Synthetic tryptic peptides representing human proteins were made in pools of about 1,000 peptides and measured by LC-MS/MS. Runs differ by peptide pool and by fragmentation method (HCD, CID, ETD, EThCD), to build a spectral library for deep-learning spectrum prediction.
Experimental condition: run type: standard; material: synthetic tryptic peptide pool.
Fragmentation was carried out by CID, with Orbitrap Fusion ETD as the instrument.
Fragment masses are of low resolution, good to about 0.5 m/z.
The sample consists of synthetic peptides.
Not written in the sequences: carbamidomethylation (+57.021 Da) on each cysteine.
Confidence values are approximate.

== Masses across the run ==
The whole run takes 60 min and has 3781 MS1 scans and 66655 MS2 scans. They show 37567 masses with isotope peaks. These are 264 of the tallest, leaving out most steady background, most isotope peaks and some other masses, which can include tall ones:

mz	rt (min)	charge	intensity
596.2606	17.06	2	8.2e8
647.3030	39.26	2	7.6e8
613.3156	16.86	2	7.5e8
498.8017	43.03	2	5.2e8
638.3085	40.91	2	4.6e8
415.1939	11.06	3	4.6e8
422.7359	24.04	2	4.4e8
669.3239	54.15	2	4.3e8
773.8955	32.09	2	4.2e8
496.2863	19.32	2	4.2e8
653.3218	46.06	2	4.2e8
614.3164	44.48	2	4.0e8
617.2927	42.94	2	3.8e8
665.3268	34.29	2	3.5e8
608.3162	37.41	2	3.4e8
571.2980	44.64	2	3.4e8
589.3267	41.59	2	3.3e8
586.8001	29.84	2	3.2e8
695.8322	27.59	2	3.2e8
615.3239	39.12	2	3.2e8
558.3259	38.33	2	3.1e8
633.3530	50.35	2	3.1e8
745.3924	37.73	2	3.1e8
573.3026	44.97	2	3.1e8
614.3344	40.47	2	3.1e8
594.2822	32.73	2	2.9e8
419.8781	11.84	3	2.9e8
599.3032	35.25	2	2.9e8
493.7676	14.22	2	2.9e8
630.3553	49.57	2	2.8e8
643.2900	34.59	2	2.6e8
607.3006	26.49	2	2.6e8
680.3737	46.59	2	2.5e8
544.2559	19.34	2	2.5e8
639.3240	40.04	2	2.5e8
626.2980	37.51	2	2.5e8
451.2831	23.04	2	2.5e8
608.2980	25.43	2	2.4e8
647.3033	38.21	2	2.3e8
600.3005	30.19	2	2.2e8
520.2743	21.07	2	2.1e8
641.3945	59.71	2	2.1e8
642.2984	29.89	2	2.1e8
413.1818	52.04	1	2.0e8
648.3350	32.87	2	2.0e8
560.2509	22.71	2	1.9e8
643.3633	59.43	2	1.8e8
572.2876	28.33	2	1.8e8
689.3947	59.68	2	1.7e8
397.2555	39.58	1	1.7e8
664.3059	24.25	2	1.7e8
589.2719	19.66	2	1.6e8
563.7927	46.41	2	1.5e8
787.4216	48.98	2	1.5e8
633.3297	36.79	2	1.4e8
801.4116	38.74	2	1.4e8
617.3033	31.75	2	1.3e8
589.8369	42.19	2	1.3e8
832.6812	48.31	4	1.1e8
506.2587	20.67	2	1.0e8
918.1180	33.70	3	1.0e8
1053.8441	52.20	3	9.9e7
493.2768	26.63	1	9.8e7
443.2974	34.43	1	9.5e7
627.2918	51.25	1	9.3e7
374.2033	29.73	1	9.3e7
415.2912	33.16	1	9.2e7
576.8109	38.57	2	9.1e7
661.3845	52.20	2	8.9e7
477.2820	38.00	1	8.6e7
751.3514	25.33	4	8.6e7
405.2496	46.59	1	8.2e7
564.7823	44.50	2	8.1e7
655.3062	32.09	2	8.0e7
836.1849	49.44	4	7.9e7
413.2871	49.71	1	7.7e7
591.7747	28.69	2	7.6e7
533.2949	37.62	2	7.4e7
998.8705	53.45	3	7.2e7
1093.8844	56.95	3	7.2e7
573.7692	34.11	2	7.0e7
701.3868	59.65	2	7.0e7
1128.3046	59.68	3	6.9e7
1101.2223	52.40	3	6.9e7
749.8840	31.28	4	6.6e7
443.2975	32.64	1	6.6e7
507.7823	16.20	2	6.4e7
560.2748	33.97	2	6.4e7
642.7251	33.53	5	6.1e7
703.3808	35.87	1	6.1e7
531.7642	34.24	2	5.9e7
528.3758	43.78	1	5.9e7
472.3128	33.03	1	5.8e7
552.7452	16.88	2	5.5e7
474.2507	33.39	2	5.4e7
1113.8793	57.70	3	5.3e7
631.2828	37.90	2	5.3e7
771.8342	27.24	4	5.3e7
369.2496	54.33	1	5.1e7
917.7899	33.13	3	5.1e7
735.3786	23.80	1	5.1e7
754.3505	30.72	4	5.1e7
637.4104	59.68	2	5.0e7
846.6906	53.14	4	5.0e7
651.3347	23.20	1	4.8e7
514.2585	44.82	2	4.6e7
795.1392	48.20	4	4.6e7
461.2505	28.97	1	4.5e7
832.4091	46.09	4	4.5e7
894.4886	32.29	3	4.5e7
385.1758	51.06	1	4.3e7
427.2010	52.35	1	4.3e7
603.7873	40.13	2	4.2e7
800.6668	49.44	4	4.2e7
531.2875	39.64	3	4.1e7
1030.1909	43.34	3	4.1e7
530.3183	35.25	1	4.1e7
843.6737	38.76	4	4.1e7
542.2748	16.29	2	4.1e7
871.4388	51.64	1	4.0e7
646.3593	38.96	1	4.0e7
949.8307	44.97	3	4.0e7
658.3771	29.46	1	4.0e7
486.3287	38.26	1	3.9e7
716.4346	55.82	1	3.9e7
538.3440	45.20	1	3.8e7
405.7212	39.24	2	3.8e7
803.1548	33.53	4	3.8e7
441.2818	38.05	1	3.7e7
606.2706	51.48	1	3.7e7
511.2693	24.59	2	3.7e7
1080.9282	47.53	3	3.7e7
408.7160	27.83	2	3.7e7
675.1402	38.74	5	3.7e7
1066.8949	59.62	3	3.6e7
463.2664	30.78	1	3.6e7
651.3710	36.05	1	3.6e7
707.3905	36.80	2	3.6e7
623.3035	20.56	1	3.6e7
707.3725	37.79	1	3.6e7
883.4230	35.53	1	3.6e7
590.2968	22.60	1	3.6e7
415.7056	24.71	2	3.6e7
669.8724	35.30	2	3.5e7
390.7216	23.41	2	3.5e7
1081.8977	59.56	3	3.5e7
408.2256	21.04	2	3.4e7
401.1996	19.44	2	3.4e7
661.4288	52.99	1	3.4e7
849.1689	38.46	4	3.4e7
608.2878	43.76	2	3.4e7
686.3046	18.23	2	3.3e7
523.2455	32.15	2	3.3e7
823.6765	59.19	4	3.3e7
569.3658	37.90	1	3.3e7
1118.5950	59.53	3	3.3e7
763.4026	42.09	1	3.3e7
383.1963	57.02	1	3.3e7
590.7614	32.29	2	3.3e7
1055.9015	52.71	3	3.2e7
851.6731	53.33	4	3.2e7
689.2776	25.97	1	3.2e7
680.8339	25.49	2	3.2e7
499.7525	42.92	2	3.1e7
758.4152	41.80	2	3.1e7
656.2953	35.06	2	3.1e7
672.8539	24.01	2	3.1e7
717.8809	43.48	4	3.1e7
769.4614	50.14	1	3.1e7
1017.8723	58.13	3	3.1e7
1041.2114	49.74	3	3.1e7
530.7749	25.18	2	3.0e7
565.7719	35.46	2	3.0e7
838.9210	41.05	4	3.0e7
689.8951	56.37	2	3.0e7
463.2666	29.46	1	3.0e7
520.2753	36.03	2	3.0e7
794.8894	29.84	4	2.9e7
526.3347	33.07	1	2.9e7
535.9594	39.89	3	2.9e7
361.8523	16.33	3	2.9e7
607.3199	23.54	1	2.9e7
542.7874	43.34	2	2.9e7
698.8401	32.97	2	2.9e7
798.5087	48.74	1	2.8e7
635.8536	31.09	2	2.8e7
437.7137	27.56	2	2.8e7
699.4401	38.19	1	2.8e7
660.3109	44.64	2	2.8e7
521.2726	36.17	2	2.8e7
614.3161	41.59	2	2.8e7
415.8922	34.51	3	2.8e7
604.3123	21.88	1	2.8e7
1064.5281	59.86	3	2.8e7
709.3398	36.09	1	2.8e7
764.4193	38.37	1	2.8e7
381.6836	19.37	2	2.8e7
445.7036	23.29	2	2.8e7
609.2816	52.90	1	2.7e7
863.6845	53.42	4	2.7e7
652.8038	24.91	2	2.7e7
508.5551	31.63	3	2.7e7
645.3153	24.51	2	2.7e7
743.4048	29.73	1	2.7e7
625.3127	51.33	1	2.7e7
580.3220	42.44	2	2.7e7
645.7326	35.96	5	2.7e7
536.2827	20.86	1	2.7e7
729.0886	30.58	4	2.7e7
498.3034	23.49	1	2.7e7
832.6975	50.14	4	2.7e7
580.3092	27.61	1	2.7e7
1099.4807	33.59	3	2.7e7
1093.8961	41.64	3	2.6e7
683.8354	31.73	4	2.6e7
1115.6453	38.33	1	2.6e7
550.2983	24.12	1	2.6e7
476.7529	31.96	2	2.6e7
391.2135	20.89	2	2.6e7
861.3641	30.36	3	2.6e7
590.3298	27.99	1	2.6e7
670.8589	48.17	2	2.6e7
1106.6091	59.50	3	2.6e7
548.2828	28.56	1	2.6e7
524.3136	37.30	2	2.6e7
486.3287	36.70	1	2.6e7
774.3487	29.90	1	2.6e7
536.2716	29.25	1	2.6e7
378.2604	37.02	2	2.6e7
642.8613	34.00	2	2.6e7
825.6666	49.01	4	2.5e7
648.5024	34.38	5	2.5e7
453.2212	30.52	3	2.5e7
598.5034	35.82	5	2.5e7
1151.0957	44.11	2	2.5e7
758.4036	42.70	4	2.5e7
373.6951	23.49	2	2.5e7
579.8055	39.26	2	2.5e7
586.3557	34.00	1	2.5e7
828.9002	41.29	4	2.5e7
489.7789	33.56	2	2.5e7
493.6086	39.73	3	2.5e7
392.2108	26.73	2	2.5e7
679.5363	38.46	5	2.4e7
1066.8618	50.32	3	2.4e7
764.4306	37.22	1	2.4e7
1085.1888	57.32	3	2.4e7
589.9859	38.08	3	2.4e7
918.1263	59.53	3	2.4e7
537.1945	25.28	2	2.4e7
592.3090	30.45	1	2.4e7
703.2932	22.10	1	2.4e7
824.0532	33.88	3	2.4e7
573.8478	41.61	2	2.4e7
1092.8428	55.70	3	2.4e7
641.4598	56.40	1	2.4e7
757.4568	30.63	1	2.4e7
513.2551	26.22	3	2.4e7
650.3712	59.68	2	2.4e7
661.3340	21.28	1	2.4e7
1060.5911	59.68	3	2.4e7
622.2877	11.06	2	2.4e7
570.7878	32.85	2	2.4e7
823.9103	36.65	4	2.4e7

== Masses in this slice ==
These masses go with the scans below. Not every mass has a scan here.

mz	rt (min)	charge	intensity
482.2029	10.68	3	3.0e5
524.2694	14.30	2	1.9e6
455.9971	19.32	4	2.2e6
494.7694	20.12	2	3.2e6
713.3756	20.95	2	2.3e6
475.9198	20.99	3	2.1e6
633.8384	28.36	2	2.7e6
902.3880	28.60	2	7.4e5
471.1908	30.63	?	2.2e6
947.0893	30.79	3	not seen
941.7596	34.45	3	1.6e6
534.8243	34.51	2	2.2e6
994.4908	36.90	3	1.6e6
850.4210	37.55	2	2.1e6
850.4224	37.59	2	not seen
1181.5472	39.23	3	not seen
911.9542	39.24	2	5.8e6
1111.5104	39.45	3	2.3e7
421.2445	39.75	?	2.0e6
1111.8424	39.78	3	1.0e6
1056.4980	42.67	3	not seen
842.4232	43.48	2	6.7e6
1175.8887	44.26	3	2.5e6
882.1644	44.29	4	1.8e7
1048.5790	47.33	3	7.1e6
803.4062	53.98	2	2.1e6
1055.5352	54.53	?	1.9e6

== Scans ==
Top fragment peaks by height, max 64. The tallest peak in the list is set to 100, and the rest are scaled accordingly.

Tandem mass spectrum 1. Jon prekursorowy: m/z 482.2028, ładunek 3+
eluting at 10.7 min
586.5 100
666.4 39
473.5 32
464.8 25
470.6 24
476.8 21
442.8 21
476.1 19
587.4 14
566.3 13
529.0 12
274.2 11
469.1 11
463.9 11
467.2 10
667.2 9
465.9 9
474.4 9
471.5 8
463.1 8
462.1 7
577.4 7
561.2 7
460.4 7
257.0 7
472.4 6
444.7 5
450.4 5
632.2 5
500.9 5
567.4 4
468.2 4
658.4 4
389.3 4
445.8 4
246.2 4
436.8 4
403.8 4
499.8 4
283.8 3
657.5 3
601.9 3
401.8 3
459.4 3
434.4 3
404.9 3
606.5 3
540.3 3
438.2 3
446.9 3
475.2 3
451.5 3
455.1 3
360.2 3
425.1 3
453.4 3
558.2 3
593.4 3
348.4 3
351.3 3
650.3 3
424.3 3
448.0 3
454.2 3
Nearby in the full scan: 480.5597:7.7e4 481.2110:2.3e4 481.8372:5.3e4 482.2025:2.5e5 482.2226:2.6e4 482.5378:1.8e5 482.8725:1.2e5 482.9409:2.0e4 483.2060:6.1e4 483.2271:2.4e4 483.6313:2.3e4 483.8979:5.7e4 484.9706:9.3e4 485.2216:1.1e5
Interpreted peaks: 469.1: y4, 566.3: y5 +P, 442.8: y8++ +ASC, 529.0: y10++ +GD, 586.5: y11++ +D, 666.4: y12++ +C, 274.2: b2 +LC, 561.2: b5 +DGD, 632.2: b6 +A, 567.4: y5 M+1
Candidate sequences:
* LCDGDASCPQGHK, 99%

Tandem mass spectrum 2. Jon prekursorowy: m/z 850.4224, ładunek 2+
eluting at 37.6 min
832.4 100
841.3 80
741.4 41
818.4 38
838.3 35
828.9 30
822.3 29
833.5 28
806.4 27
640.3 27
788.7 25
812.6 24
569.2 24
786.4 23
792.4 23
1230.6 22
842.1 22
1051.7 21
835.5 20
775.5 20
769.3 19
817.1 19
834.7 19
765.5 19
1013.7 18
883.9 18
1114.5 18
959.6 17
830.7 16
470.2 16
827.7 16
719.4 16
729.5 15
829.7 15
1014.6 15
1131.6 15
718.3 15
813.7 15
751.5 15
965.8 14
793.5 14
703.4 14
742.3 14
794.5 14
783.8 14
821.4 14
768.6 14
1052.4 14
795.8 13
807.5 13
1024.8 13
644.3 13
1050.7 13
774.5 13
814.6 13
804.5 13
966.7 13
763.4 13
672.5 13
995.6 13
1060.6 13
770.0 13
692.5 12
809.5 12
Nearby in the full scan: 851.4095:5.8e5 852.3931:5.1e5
Interpreted peaks: 470.2: y4, 640.3: y6 +AV, 741.4: y7 +T, 1114.5: y10 +M(ox)LL, 959.6: b9, 1060.6: b10 +T, 1131.6: b11 +A, 1230.6: b12 +V, 569.2: y5 or b6-NH3, 841.3: p-H2O++, 742.3: y7 M+1
Candidate sequences:
* VQAASEM(ox)LLTAVQEHG, 70%

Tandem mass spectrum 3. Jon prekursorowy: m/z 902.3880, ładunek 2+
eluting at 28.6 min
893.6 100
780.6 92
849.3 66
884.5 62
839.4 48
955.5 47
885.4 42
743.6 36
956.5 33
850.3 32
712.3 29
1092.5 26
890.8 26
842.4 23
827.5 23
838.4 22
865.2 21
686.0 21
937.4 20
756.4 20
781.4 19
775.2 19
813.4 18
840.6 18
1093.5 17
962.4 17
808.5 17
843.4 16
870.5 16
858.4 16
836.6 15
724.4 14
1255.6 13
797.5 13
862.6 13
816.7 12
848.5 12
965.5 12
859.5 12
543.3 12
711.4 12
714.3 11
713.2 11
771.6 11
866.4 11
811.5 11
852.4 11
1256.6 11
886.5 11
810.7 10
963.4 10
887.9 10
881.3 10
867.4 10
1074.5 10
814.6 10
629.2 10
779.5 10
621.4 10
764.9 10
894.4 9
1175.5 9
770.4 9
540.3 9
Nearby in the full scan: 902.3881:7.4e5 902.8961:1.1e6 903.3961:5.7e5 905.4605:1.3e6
Interpreted peaks: 712.3: y7, 849.3: y8 +H, 962.4: y9 +I, 1175.5: y11 +NV, 780.6: y14++ +IRD, 629.2: b5, 842.4: b7 +NV, 955.5: b8 +I, 1092.5: b9 +H, 1255.6: b10 +Y, 937.4: b8-H2O, 1074.5: b9-H2O, 893.6: p-H2O++, 713.2: y7 M+1, 843.4: b7 M+1, 850.3: y8 M+1, 956.5: b8 M+1, 963.4: y9 M+1, 1093.5: b9 M+1, 1256.6: b10 M+1
Candidate sequences:
* EDIRDNVIHYDDEGGG, 90%

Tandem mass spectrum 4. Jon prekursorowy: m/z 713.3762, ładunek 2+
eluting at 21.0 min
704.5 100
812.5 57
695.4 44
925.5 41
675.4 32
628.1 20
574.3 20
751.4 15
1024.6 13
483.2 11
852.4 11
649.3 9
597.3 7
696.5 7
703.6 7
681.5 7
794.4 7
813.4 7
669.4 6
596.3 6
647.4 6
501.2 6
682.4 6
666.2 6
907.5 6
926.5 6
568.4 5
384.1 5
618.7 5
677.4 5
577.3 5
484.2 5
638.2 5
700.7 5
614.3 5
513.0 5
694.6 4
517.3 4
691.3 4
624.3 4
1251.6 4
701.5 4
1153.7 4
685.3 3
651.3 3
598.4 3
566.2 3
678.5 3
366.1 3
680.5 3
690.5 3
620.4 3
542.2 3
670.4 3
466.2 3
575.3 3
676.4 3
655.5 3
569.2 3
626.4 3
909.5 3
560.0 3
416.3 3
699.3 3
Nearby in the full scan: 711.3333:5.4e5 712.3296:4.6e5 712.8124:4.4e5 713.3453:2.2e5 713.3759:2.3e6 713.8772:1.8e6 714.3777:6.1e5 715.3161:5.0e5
Interpreted peaks: 416.3: y3 +LQR, 517.3: y4 +T, 574.3: y5 +G, 675.4: y6 +T, 812.5: y7 +H, 925.5: y8 +I, 1024.6: y9 +V, 1153.7: y10 +E, 577.3: y10++, 628.1: y11++ +T, 501.2: b5, 614.3: b6 +I, 751.4: b7 +H, 852.4: b8 +T, 909.5: b9 +G, 1251.6: b12 +TLQ, 794.4: y7-H2O, 907.5: y8-H2O, 384.1: b4-H2O, 483.2: b5-H2O, 596.3: b6-H2O, 597.3: b6-NH3, 704.5: p-H2O++, 575.3: y5 M+1, 598.4: b6-NH3 M+1, 676.4: y6 M+1, 813.4: y7 M+1, 926.5: y8 M+1
Candidate sequences:
* GNTEVIHTGTLQR, 99%

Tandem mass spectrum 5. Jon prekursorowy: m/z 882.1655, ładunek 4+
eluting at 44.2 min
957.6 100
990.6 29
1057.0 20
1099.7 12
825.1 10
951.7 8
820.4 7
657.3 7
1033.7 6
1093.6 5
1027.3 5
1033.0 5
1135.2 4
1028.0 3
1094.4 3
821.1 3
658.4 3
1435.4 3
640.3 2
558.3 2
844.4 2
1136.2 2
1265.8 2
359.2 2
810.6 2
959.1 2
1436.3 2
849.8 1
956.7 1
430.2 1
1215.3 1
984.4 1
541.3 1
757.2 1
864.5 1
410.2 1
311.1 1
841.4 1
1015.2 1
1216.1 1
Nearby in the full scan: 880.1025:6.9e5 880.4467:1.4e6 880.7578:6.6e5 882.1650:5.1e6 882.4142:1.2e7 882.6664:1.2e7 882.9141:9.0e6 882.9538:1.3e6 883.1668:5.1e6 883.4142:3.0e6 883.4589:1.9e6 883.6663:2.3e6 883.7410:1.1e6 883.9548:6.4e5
Interpreted peaks: 1135.2: y18++, 1435.4: y23++, 957.6: y23+++, 990.6: y24+++ +V, 1033.0: y25+++ +Q, 558.3: b5, 657.3: b6 +V, 640.3: b6-NH3
Candidate sequences:
* MVQAQVPNQTCPNTVWKIDDLMDWHQENK, 90%

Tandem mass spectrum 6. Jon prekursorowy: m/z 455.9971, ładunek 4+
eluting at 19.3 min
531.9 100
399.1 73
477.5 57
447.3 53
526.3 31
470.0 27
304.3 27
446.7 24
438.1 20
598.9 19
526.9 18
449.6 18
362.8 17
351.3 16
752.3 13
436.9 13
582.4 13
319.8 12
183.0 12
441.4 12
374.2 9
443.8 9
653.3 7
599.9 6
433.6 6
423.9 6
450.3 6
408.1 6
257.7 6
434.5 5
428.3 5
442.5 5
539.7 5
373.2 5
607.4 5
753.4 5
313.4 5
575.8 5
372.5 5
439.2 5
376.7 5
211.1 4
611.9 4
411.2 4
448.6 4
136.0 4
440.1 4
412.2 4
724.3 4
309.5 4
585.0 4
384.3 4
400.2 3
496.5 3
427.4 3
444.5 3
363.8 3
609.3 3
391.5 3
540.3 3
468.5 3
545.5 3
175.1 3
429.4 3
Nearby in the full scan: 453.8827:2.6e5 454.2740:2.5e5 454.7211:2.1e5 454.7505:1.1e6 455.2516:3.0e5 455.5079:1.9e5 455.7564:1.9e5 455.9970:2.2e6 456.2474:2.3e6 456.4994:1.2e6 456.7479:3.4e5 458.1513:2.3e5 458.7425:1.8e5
Interpreted peaks: 175.1: y1 +R, 373.2: y3 +VV, 607.4: y5 +PH, 304.3: y5++, 441.4: y7++ +HH, 470.0: y8++ +G, 526.3: y9++ +L, 351.3: y9+++, 477.5: y13+++, 531.9: y14+++ +Y, 438.1: b12+++, 211.1: b2-H2O, 374.2: b3-H2O, 582.4: b5-H2O, 653.3: b6-H2O, 752.3: b7-H2O, 598.9: b11-H2O++, 136.0: immonium Y, 753.4: b7-H2O M+1
Candidate sequences:
* EVYAHAVLGHHPHVVR, 99%

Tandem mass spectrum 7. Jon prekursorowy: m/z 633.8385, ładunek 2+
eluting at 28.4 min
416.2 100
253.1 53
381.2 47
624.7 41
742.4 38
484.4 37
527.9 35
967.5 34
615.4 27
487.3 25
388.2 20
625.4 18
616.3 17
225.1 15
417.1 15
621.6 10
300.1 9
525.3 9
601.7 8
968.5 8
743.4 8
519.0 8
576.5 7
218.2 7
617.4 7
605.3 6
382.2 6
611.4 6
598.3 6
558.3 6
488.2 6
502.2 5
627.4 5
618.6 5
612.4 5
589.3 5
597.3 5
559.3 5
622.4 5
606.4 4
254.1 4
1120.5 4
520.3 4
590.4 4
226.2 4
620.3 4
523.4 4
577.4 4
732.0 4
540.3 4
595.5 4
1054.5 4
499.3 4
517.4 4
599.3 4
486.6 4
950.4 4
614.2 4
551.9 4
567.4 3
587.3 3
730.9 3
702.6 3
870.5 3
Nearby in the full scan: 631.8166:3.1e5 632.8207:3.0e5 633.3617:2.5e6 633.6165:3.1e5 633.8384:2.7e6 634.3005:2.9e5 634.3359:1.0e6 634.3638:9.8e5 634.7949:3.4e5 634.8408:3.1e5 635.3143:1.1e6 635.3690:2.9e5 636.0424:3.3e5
Interpreted peaks: 517.4: y5, 742.4: y7 +PQ, 870.5: y8 +Q, 967.5: y9 +P, 484.4: y9++, 1054.5: y10 +S, 527.9: y10++, 576.5: y11++ +P, 300.1: b3 +DPS, 525.3: b5 +PQ, 1120.5: b11, 499.3: y5-H2O, 627.4: y6-H2O, 605.3: b6-NH3, 624.7: p-H2O++, 743.4: y7 M+1, 968.5: y9 M+1
Candidate sequences:
* DPSPQPQSLGLK, 99%

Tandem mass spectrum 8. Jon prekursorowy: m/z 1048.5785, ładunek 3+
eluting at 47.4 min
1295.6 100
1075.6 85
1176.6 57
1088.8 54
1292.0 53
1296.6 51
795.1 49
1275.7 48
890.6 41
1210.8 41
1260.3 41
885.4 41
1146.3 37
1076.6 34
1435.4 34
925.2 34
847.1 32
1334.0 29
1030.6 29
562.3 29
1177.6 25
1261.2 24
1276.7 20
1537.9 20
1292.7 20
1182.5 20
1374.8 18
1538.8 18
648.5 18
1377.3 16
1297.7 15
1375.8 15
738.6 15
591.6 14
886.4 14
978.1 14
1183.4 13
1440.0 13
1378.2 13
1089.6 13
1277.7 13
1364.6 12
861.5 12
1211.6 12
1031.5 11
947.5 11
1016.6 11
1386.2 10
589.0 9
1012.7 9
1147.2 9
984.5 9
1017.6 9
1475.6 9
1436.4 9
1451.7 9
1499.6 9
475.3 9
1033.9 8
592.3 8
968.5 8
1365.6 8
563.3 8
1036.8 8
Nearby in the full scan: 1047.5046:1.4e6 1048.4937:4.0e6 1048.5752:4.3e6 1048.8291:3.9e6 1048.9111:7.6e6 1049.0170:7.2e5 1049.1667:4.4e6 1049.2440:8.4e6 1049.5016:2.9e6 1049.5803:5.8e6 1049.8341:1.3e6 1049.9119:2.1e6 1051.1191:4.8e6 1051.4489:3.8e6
Interpreted peaks: 1075.6: y9, 1176.6: y10 +T, 589.0: y10++, 1275.7: y11 +V, 1374.8: y12 +V, 1537.9: y13 +Y, 925.2: y16++ +PTI, 1292.0: y23++, 861.5: y23+++, 1440.0: y26++ +PAQ, 1475.6: y27++ +A, 562.3: b6, 1182.5: b12, 1295.6: b13 +L, 984.5: b19++, 1386.2: b26++, 1435.4: b27++ +V, 1499.6: b28++ +Q, 738.6: b15-H2O++, 795.1: b16-H2O++, 885.4: b9 or b17++, 563.3: b6 M+1, 1076.6: y9 M+1, 1177.6: y10 M+1, 1183.4: b12 M+1, 1276.7: y11 M+1, 1296.6: b13 M+1, 1375.8: y12 M+1, 1538.8: y13 M+1
Candidate sequences:
* PPAPAQPPEPEALPTIYVVTPTYARLVQK, 99%

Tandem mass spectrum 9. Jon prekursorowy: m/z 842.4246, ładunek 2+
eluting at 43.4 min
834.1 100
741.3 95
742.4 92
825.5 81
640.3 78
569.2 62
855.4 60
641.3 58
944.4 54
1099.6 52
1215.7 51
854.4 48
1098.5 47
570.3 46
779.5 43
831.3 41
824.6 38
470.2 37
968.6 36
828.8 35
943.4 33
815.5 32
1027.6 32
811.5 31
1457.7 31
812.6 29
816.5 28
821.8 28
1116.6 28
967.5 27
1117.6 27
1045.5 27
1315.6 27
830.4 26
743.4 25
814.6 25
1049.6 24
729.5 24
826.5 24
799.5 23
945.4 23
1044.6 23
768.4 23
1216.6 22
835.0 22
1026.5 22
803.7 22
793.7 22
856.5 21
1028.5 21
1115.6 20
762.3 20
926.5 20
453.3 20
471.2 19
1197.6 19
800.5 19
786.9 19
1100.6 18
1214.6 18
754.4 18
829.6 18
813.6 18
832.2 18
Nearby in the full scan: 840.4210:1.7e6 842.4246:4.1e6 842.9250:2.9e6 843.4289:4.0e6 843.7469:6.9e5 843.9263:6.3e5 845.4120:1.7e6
Interpreted peaks: 470.2: y4, 569.2: y5 +V, 640.3: y6 +A, 741.3: y7 +T, 854.4: y8 +L, 967.5: y9 +L, 1098.5: y10 +M, 830.4: b8, 943.4: b9 +L, 1044.6: b10 +T, 1115.6: b11 +A, 1214.6: b12 +V, 926.5: b9-NH3, 1026.5: b10-H2O, 1197.6: b12-NH3
Candidate sequences:
* VQAASEMLLTAVQEHG, 90%

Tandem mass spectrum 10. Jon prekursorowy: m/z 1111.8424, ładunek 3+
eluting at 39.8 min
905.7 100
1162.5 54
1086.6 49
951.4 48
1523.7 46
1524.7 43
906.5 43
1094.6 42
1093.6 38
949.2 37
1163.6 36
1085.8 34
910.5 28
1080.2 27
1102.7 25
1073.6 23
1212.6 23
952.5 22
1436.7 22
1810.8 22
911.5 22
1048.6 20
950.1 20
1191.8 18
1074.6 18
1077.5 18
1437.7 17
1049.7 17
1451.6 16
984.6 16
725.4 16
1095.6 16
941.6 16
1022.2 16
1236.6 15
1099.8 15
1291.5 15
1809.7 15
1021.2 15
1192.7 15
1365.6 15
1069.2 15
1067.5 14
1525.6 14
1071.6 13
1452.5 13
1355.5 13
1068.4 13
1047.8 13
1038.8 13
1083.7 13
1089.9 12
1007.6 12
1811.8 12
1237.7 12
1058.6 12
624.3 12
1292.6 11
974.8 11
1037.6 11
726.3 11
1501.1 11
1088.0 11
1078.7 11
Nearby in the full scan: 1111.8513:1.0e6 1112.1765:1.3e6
Interpreted peaks: 624.3: y6, 725.4: y7 +T, 951.4: y9 +PE, 1162.5: y11 +PN, 1291.5: y12 +E, 1451.6: y13 +C, 1810.8: y16 +PN(deam)F, 905.7: y16++, 949.2: y17++ +S, 1212.6: y21++, 910.5: b8, 1073.6: b9 +Y, 1236.6: b10 +Y, 1365.6: b11 +E, 1436.7: b12 +A, 1523.7: b13 +S, 1022.2: b17++, 1086.6: b18++ +E, 1355.5: b23++, 1501.1: b26++ +GSF, 1077.5: b18-H2O++, 952.5: y9 M+1, 1074.6: b9 M+1, 1163.6: y11 M+1, 1237.7: b10 M+1, 1292.6: y12 M+1, 1437.7: b12 M+1, 1452.5: y13 M+1, 1524.7: b13 M+1, 1811.8: y16 M+1
Candidate sequences:
* VPTERDLVYYEASPN(deam)FCEPNPETGSFGTR, 20%
* VPTERDLVYYEASPNFCEPN(deam)PETGSFGTR, 10%
* VPTERDLVYYEASPNFCEPNPETGSFGTR isolated at M+1, 5%

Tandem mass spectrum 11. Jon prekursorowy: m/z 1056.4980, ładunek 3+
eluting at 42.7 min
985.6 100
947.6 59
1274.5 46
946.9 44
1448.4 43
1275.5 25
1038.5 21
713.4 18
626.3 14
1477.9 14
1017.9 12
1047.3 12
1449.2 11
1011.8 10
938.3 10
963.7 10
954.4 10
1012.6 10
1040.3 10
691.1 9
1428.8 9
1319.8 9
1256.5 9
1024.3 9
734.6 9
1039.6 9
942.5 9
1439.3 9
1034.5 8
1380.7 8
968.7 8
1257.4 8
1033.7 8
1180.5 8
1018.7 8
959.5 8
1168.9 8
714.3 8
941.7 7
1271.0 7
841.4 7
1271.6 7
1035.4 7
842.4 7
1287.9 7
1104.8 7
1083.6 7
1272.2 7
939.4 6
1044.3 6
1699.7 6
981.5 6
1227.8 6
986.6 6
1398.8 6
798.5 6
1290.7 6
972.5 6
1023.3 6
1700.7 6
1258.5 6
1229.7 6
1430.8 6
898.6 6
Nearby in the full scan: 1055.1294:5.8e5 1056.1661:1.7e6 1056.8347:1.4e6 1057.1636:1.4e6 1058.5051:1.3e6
Interpreted peaks: 626.3: y5, 713.4: y6 +S, 841.4: y7 +Q, 954.4: y8 +L, 1083.6: y9 +E, 1380.7: y12 +PSL, 691.1: y12++, 734.6: y13++ +S, 947.6: y17++, 1011.8: y18++ +E, 1040.3: y19++ +G, 1290.7: y23++, 959.5: b9, 1274.5: b12 +EGE, 1271.6: b24++, 1256.5: b12-H2O, 714.3: y6 M+1, 1257.4: b12-H2O M+1, 1275.5: b12 M+1
Candidate sequences:
* GESSVQNEQEGEPSLQ(deam)SPSLELQSPAWPR, 40%
* GESSVQNEQ(deam)EGEPSLQSPSLELQSPAWPR, 15%
* GESSVQN(deam)EQEGEPSLQSPSLELQSPAWPR, 10%
* GESSVQNEQEGEPSLQSPSLELQSPAWPR isolated at M+1, 10%

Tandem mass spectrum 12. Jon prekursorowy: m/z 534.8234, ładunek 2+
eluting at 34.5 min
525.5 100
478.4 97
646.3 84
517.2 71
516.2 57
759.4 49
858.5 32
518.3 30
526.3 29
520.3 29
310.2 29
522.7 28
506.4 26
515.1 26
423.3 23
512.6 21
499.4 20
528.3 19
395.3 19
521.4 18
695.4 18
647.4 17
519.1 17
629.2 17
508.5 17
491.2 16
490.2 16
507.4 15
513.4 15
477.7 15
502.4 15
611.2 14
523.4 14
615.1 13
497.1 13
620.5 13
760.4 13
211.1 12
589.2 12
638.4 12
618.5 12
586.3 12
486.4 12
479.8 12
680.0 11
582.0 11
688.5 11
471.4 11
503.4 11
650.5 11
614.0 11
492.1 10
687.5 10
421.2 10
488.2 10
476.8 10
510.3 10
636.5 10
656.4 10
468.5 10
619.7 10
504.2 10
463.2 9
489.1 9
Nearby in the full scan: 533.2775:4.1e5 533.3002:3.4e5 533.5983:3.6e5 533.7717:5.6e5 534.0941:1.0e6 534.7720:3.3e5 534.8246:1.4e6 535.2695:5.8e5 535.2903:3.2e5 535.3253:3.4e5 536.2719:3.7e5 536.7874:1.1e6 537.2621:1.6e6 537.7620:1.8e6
Interpreted peaks: 518.3: y5, 646.3: y7 +GA, 759.4: y8 +L, 858.5: y9 +V, 478.4: y10++ +P, 211.1: b2 +LP, 310.2: b3 +V, 423.3: b4 +L, 695.4: b8, 395.3: a4, 525.5: p-H2O++, 647.4: y7 M+1, 760.4: y8 M+1
Candidate sequences:
* LPVLGAGSLNK, 99%

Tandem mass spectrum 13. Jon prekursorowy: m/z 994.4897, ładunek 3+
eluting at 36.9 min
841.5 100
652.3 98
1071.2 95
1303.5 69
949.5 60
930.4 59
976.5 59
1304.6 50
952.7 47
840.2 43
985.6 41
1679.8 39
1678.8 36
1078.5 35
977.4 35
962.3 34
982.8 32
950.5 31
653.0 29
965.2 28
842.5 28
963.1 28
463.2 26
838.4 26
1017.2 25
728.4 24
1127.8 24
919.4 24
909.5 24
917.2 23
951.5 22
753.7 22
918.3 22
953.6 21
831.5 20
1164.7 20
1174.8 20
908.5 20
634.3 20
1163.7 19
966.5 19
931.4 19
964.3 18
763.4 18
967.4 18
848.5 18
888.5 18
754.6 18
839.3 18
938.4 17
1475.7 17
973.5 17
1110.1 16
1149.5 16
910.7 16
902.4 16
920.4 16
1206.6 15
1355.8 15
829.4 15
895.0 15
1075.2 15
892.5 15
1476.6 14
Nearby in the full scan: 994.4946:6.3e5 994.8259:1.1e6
Interpreted peaks: 634.3: y6, 763.4: y7 +E, 892.5: y8 +E, 949.5: y9 +G, 1078.5: y10 +E, 1149.5: y11 +A, 1206.6: y12 +G, 1303.5: y13 +P, 652.3: y13++, 1475.7: y15 +GD, 1071.2: y21++, 1127.8: y22++ +L, 728.4: b6, 841.5: b7 +L, 938.4: b8 +P, 1163.7: b10 +PQ, 1678.8: b15, 840.2: b15++, 888.5: b16++ +P, 917.2: b17++ +G, 952.7: b18++ +A, 1017.2: b19++ +E, 1110.1: b21++ +GE, 1174.8: b22++ +E, 842.5: b7 M+1, 950.5: y9 M+1, 1304.6: y13 M+1, 1476.6: y15 M+1, 1679.8: b15 M+1
Candidate sequences:
* LSEELRLPPQTLEGDPGAEGEEGTTTVR, 90%

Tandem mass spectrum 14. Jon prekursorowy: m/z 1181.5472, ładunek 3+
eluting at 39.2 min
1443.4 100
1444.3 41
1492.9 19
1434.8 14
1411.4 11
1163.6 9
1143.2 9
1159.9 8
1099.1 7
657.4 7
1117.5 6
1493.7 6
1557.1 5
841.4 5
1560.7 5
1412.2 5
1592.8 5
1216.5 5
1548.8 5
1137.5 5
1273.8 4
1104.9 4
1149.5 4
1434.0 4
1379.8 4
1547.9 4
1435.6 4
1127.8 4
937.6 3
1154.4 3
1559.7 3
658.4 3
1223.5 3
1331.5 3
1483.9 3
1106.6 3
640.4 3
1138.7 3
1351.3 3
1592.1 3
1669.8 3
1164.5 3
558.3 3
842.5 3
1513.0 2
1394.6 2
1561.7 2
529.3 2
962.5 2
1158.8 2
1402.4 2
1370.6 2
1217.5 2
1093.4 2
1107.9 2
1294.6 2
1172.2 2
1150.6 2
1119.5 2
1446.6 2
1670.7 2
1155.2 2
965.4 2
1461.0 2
Interpreted peaks: 841.4: y6, 1216.5: y9 +LM(ox)D, 1331.5: y10 +D, 1446.6: y11 +D, 1559.7: y12 +I, 937.6: y14++ +WK, 1143.2: y18++, 1273.8: y20++ +TC, 1394.6: y22++ +NQ, 1443.4: y23++ +P, 1492.9: y24++ +V, 558.3: b5, 657.4: b6 +V, 1163.6: b20++, 1351.3: b23++ +LM(ox)D, 1669.8: y13-H2O, 640.4: b6-NH3, 658.4: b6 M+1, 842.5: y6 M+1, 1217.5: y9 M+1, 1670.7: y13-H2O M+1
Candidate sequences:
* MVQAQVPNQTCPNTVWKIDDLM(ox)DWHQENK isolated at M+1, 45%
* MVQAQVPNQTCPN(deam)TVWKIDDLM(ox)DWHQENK, 20%
* MVQAQVPN(deam)QTCPNTVWKIDDLM(ox)DWHQENK, 20%
* MVQAQVPNQ(deam)TCPNTVWKIDDLM(ox)DWHQENK, 5%

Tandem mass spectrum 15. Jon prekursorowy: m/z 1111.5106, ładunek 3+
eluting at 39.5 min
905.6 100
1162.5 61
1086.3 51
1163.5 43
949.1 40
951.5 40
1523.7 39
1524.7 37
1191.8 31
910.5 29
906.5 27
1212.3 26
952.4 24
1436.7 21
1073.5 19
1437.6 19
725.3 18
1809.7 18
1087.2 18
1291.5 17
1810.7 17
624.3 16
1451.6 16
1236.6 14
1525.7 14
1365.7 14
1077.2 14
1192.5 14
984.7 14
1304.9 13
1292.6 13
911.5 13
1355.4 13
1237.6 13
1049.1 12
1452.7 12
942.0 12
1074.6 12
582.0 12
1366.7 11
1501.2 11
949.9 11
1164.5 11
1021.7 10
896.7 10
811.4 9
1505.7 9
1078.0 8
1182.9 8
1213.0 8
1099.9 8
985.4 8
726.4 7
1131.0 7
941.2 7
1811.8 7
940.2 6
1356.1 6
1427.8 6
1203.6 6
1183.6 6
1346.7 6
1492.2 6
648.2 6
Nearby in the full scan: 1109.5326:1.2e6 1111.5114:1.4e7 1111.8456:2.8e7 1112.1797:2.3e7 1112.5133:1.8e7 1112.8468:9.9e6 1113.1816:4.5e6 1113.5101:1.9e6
Interpreted peaks: 624.3: y6, 725.3: y7 +T, 951.5: y9 +PE, 1162.5: y11 +PN, 582.0: y11++, 1291.5: y12 +E, 1451.6: y13 +C, 1809.7: y16 +PNF, 905.6: y16++, 949.1: y17++ +S, 984.7: y18++ +A, 1049.1: y19++ +E, 1131.0: y20++ +Y, 1212.3: y21++ +Y, 811.4: b7, 910.5: b8 +V, 1073.5: b9 +Y, 1236.6: b10 +Y, 1365.7: b11 +E, 1436.7: b12 +A, 1523.7: b13 +S, 1021.7: b17++, 1086.3: b18++ +E, 1191.8: b20++ +PN, 1304.9: b22++ +PE, 1355.4: b23++ +T, 1501.2: b26++ +GSF, 1505.7: b13-H2O, 911.5: b8 M+1, 952.4: y9 M+1, 1074.6: b9 M+1, 1163.5: y11 M+1, 1237.6: b10 M+1, 1292.6: y12 M+1, 1366.7: b11 M+1, 1437.6: b12 M+1, 1452.7: y13 M+1, 1524.7: b13 M+1, 1810.7: y16 M+1
Candidate sequences:
* VPTERDLVYYEASPNFCEPNPETGSFGTR, 99%

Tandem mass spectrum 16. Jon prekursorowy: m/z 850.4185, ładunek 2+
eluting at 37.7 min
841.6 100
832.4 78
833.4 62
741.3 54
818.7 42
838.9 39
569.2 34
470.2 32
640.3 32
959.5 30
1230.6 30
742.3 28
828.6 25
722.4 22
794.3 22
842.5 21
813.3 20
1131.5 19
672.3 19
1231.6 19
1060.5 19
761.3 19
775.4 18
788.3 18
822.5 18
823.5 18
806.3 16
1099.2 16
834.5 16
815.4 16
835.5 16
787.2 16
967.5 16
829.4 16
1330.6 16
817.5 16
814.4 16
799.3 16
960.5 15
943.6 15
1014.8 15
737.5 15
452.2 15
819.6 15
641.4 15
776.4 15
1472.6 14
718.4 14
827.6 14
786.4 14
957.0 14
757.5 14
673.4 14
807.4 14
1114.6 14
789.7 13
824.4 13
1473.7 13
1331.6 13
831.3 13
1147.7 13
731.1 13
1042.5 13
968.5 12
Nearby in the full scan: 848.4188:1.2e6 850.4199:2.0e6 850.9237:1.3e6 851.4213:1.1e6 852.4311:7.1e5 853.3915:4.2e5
Compared with scan 9, the neutral mass is about 15.99 Da heavier. Recurring here: that scan's y4, y5, y6, y7 and y9. Shifted by that mass: that scan's b9 to 959.5, b10 to 1060.5, b11 to 1131.5, b12 to 1230.6, y10 to 1114.6.
Interpreted peaks: 470.2: y4, 569.2: y5 +V, 640.3: y6 +A, 741.3: y7 +T, 967.5: y9 +LL, 1114.6: y10 +M(ox), 1330.6: y12 +SE, 1472.6: y14 +AA, 959.5: b9, 1060.5: b10 +T, 1131.5: b11 +A, 1230.6: b12 +V, 452.2: y4-H2O, 1042.5: b10-H2O, 841.6: p-H2O++, 641.4: y6 M+1, 742.3: y7 M+1, 960.5: b9 M+1, 968.5: y9 M+1, 1231.6: b12 M+1, 1331.6: y12 M+1, 1473.7: y14 M+1
Candidate sequences:
* VQAASEM(ox)LLTAVQEHG, 99%

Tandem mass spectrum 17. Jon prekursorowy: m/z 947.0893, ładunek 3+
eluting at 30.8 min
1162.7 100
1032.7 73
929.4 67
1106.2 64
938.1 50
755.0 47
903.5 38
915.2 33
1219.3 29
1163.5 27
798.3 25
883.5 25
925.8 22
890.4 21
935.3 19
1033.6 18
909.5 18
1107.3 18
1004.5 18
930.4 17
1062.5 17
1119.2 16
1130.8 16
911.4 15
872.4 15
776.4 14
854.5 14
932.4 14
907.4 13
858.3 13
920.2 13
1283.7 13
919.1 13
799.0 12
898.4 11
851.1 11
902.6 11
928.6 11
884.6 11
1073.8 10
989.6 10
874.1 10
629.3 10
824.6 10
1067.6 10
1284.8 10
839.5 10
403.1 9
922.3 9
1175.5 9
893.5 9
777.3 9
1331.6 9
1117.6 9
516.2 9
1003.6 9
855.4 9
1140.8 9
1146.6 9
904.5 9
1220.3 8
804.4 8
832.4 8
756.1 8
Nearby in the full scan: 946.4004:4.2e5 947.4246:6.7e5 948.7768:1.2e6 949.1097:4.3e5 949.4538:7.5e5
Interpreted peaks: 1067.6: y9, 755.0: y13++, 798.3: y14++ +S, 1032.7: y19++, 1106.2: y20++ +M(ox), 1162.7: y21++ +I, 1219.3: y22++ +I, 1283.7: y23++ +E, 403.1: b4, 516.2: b5 +I, 629.3: b6 +I, 776.4: b7 +M(ox), 1331.6: b13, 777.3: b7 M+1
Candidate sequences:
* SGEEIIM(ox)GDPAQSPESKDSTEMSLER, 90%

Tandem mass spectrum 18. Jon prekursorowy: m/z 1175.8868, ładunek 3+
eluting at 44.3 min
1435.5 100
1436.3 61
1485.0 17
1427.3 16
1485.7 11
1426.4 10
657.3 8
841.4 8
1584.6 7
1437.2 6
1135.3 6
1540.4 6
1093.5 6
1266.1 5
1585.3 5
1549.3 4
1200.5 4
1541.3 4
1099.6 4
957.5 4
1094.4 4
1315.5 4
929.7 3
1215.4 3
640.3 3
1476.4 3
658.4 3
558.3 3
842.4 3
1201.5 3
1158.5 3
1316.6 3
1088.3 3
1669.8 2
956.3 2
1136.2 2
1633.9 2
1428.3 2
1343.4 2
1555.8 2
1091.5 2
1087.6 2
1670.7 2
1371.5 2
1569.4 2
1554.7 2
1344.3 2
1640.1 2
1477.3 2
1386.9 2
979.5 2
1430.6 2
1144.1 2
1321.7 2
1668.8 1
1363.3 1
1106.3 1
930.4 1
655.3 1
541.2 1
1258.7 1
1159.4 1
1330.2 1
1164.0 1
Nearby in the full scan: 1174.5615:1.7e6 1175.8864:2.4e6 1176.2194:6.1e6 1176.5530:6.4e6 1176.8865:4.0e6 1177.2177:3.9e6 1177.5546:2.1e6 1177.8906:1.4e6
The same neutral mass as scan 5, in a different charge state and at about the same time. Recurring here: scan 5's b5, b6, y18++ and y23++.
Interpreted peaks: 841.4: y6, 956.3: y7 +D, 1200.5: y9 +LM, 1315.5: y10 +D, 929.7: y14++, 1135.3: y18++, 1215.4: y19++ +C, 1435.5: y23++, 1485.0: y24++ +V, 1584.6: y26++ +AQ, 558.3: b5, 657.3: b6 +V, 1668.8: b15, 1426.4: y23-H2O++, 640.3: b6-NH3, 1427.3: b24-H2O++, 842.4: y6 M+1, 1201.5: y9 M+1, 1316.6: y10 M+1
Candidate sequences:
* MVQAQVPNQTCPNTVWKIDDLMDWHQENK, 99%

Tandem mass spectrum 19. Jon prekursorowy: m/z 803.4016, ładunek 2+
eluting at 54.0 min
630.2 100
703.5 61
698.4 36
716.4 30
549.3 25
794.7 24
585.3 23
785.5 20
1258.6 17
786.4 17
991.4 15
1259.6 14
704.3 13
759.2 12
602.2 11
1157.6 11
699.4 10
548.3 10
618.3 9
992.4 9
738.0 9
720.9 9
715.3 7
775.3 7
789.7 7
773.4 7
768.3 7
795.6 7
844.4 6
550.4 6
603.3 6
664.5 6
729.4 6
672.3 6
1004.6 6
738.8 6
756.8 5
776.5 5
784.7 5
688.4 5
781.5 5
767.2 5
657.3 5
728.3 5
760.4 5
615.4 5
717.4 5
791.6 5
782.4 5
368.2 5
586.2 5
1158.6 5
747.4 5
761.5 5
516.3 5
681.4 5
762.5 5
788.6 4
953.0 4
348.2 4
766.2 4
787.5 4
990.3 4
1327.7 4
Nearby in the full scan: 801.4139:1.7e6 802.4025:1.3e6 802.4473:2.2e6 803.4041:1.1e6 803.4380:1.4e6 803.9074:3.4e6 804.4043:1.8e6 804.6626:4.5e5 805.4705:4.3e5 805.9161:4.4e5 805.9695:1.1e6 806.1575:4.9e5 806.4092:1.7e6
Interpreted peaks: 602.2: y5, 715.3: y6 +I, 844.4: y7 +E, 991.4: y8 +F, 1258.6: y11 +PGL, 630.2: y11++, 703.5: y12++ +F, 348.2: b3 +SIF, 615.4: b6 +PGL, 1004.6: b9 +FEI, 720.9: b13++, 585.3: y5-NH3, 698.4: y6-NH3, 794.7: p-H2O++, 586.2: y5-NH3 M+1, 699.4: y6-NH3 M+1, 992.4: y8 M+1, 1259.6: y11 M+1
Candidate sequences:
* SIFPGLFEIHQGNF, 90%

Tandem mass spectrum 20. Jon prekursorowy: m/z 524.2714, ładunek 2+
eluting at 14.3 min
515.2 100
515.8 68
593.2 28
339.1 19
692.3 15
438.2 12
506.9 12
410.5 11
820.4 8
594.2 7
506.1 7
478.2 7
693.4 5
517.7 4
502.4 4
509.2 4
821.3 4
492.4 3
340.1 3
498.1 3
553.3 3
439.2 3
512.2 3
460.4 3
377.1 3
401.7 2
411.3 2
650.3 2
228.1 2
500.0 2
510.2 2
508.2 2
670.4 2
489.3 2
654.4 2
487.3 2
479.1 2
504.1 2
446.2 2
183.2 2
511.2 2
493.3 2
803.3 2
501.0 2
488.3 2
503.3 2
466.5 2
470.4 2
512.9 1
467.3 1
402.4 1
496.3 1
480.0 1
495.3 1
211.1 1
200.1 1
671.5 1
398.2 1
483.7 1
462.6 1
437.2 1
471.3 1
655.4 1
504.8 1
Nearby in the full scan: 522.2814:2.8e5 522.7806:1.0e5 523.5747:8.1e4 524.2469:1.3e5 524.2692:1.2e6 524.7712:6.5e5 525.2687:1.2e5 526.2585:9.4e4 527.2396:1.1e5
Interpreted peaks: 377.1: y3 +TEK, 478.2: y4 +T, 593.2: y5 +D, 692.3: y6 +V, 820.4: y7 +Q, 410.5: y7++, 228.1: b2 +QV, 339.1: b3-NH3, 438.2: b4-NH3, 553.3: b5-NH3, 515.2: p-H2O++, 439.2: b4-NH3 M+1, 479.1: y4 M+1, 594.2: y5 M+1, 693.4: y6 M+1, 821.3: y7 M+1
Candidate sequences:
* QVQVDTTEK, 99%

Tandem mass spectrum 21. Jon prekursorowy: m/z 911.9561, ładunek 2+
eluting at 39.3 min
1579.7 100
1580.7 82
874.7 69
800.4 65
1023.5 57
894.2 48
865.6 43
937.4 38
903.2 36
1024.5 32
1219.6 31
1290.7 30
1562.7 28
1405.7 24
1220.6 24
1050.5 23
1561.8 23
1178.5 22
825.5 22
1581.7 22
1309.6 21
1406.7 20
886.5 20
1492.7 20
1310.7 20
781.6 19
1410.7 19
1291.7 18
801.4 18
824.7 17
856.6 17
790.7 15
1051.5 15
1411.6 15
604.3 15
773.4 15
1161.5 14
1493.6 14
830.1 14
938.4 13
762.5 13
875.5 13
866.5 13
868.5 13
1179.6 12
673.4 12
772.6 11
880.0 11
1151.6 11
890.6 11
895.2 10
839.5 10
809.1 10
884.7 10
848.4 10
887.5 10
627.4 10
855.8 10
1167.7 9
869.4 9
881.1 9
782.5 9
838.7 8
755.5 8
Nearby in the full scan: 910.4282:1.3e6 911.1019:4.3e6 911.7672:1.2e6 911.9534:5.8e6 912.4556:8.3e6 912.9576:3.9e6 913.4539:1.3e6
Interpreted peaks: 604.3: y7, 800.4: y9 +PV, 937.4: y10 +H, 1050.5: y11 +L, 1178.5: y12 +Q, 1309.6: y13 +M, 1410.7: y14 +T, 762.5: y15++ +L, 773.4: b7, 886.5: b8 +L, 1023.5: b9 +H, 1219.6: b11 +PV, 1290.7: b12 +A, 1405.7: b13 +D, 1492.7: b14 +S, 1579.7: b15 +S, 874.7: b17++ +PA, 1161.5: y12-NH3, 627.4: b6-H2O, 868.5: b8-H2O, 1561.8: b15-H2O, 1562.7: b15-NH3, 903.2: p-H2O++, 801.4: y9 M+1, 887.5: b8 M+1, 938.4: y10 M+1, 1024.5: b9 M+1, 1051.5: y11 M+1, 1179.6: y12 M+1, 1220.6: b11 M+1, 1291.7: b12 M+1, 1310.7: y13 M+1, 1406.7: b13 M+1, 1411.6: y14 M+1, 1493.6: b14 M+1, 1580.7: b15 M+1
Candidate sequences:
* LGELTMQLHPVADSSPAG, 99%

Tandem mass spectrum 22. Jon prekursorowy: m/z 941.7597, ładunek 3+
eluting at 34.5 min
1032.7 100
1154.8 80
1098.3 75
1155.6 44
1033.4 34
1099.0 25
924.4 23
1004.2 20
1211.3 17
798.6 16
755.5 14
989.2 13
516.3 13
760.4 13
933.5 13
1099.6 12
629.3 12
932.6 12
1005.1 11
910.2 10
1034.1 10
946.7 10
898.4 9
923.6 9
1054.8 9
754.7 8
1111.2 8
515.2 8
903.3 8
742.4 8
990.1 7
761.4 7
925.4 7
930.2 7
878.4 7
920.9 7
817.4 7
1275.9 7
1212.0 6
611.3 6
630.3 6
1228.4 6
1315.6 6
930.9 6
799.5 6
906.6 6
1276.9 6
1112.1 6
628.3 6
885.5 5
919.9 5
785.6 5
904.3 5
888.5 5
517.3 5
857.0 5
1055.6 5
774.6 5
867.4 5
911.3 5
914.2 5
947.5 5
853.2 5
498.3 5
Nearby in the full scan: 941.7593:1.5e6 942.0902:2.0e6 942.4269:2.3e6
Relative to scan 17, this peptide measures about 15.99 Da lighter. The peaks in common include that scan's b5, b6, y14++ and y19++. Moved by the same mass, divided by the ion's charge: scan 17's b7 to 760.4, b13 to 1315.6, y20++ to 1098.3, y21++ to 1154.8, y22++ to 1211.3.
Interpreted peaks: 798.6: y14++, 946.7: y17++ +PAQ, 1004.2: y18++ +D, 1032.7: y19++ +G, 1098.3: y20++ +M, 1154.8: y21++ +I, 1211.3: y22++ +I, 1275.9: y23++ +E, 516.3: b5, 629.3: b6 +I, 760.4: b7 +M, 817.4: b8 +G, 932.6: b9 +D, 1315.6: b13, 611.3: b6-H2O, 742.4: b7-H2O, 517.3: b5 M+1, 630.3: b6 M+1, 761.4: b7 M+1
Candidate sequences:
* SGEEIIMGDPAQSPESKDSTEMSLER, 90%

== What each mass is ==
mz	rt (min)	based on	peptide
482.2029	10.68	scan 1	LCDGDASCPQGHK
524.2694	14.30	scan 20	QVQVDTTEK
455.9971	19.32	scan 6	EVYAHAVLGHHPHVVR
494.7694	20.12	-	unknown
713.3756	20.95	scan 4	GNTEVIHTGTLQR
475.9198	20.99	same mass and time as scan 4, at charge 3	GNTEVIHTGTLQR
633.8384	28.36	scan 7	DPSPQPQSLGLK
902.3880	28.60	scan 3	EDIRDNVIHYDDEGGG
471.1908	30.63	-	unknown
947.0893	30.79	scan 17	SGEEIIM(ox)GDPAQSPESKDSTEMSLER
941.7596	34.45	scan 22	SGEEIIMGDPAQSPESKDSTEMSLER
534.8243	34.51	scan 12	LPVLGAGSLNK
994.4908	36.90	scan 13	LSEELRLPPQTLEGDPGAEGEEGTTTVR
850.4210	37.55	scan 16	VQAASEM(ox)LLTAVQEHG
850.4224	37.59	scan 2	VQAASEM(ox)LLTAVQEHG (uncertain)
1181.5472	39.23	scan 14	MVQAQVPNQTCPNTVWKIDDLM(ox)DWHQENK isolated at M+1 (uncertain)
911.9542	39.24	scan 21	LGELTMQLHPVADSSPAG
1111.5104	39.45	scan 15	VPTERDLVYYEASPNFCEPNPETGSFGTR
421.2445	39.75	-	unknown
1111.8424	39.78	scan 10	VPTERDLVYYEASPN(deam)FCEPNPETGSFGTR (only a guess)
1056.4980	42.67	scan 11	GESSVQNEQEGEPSLQ(deam)SPSLELQSPAWPR (modification uncertain)
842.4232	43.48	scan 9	VQAASEMLLTAVQEHG
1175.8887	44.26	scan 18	MVQAQVPNQTCPNTVWKIDDLMDWHQENK
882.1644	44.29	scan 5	MVQAQVPNQTCPNTVWKIDDLMDWHQENK
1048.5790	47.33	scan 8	PPAPAQPPEPEALPTIYVVTPTYARLVQK
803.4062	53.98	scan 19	SIFPGLFEIHQGNF
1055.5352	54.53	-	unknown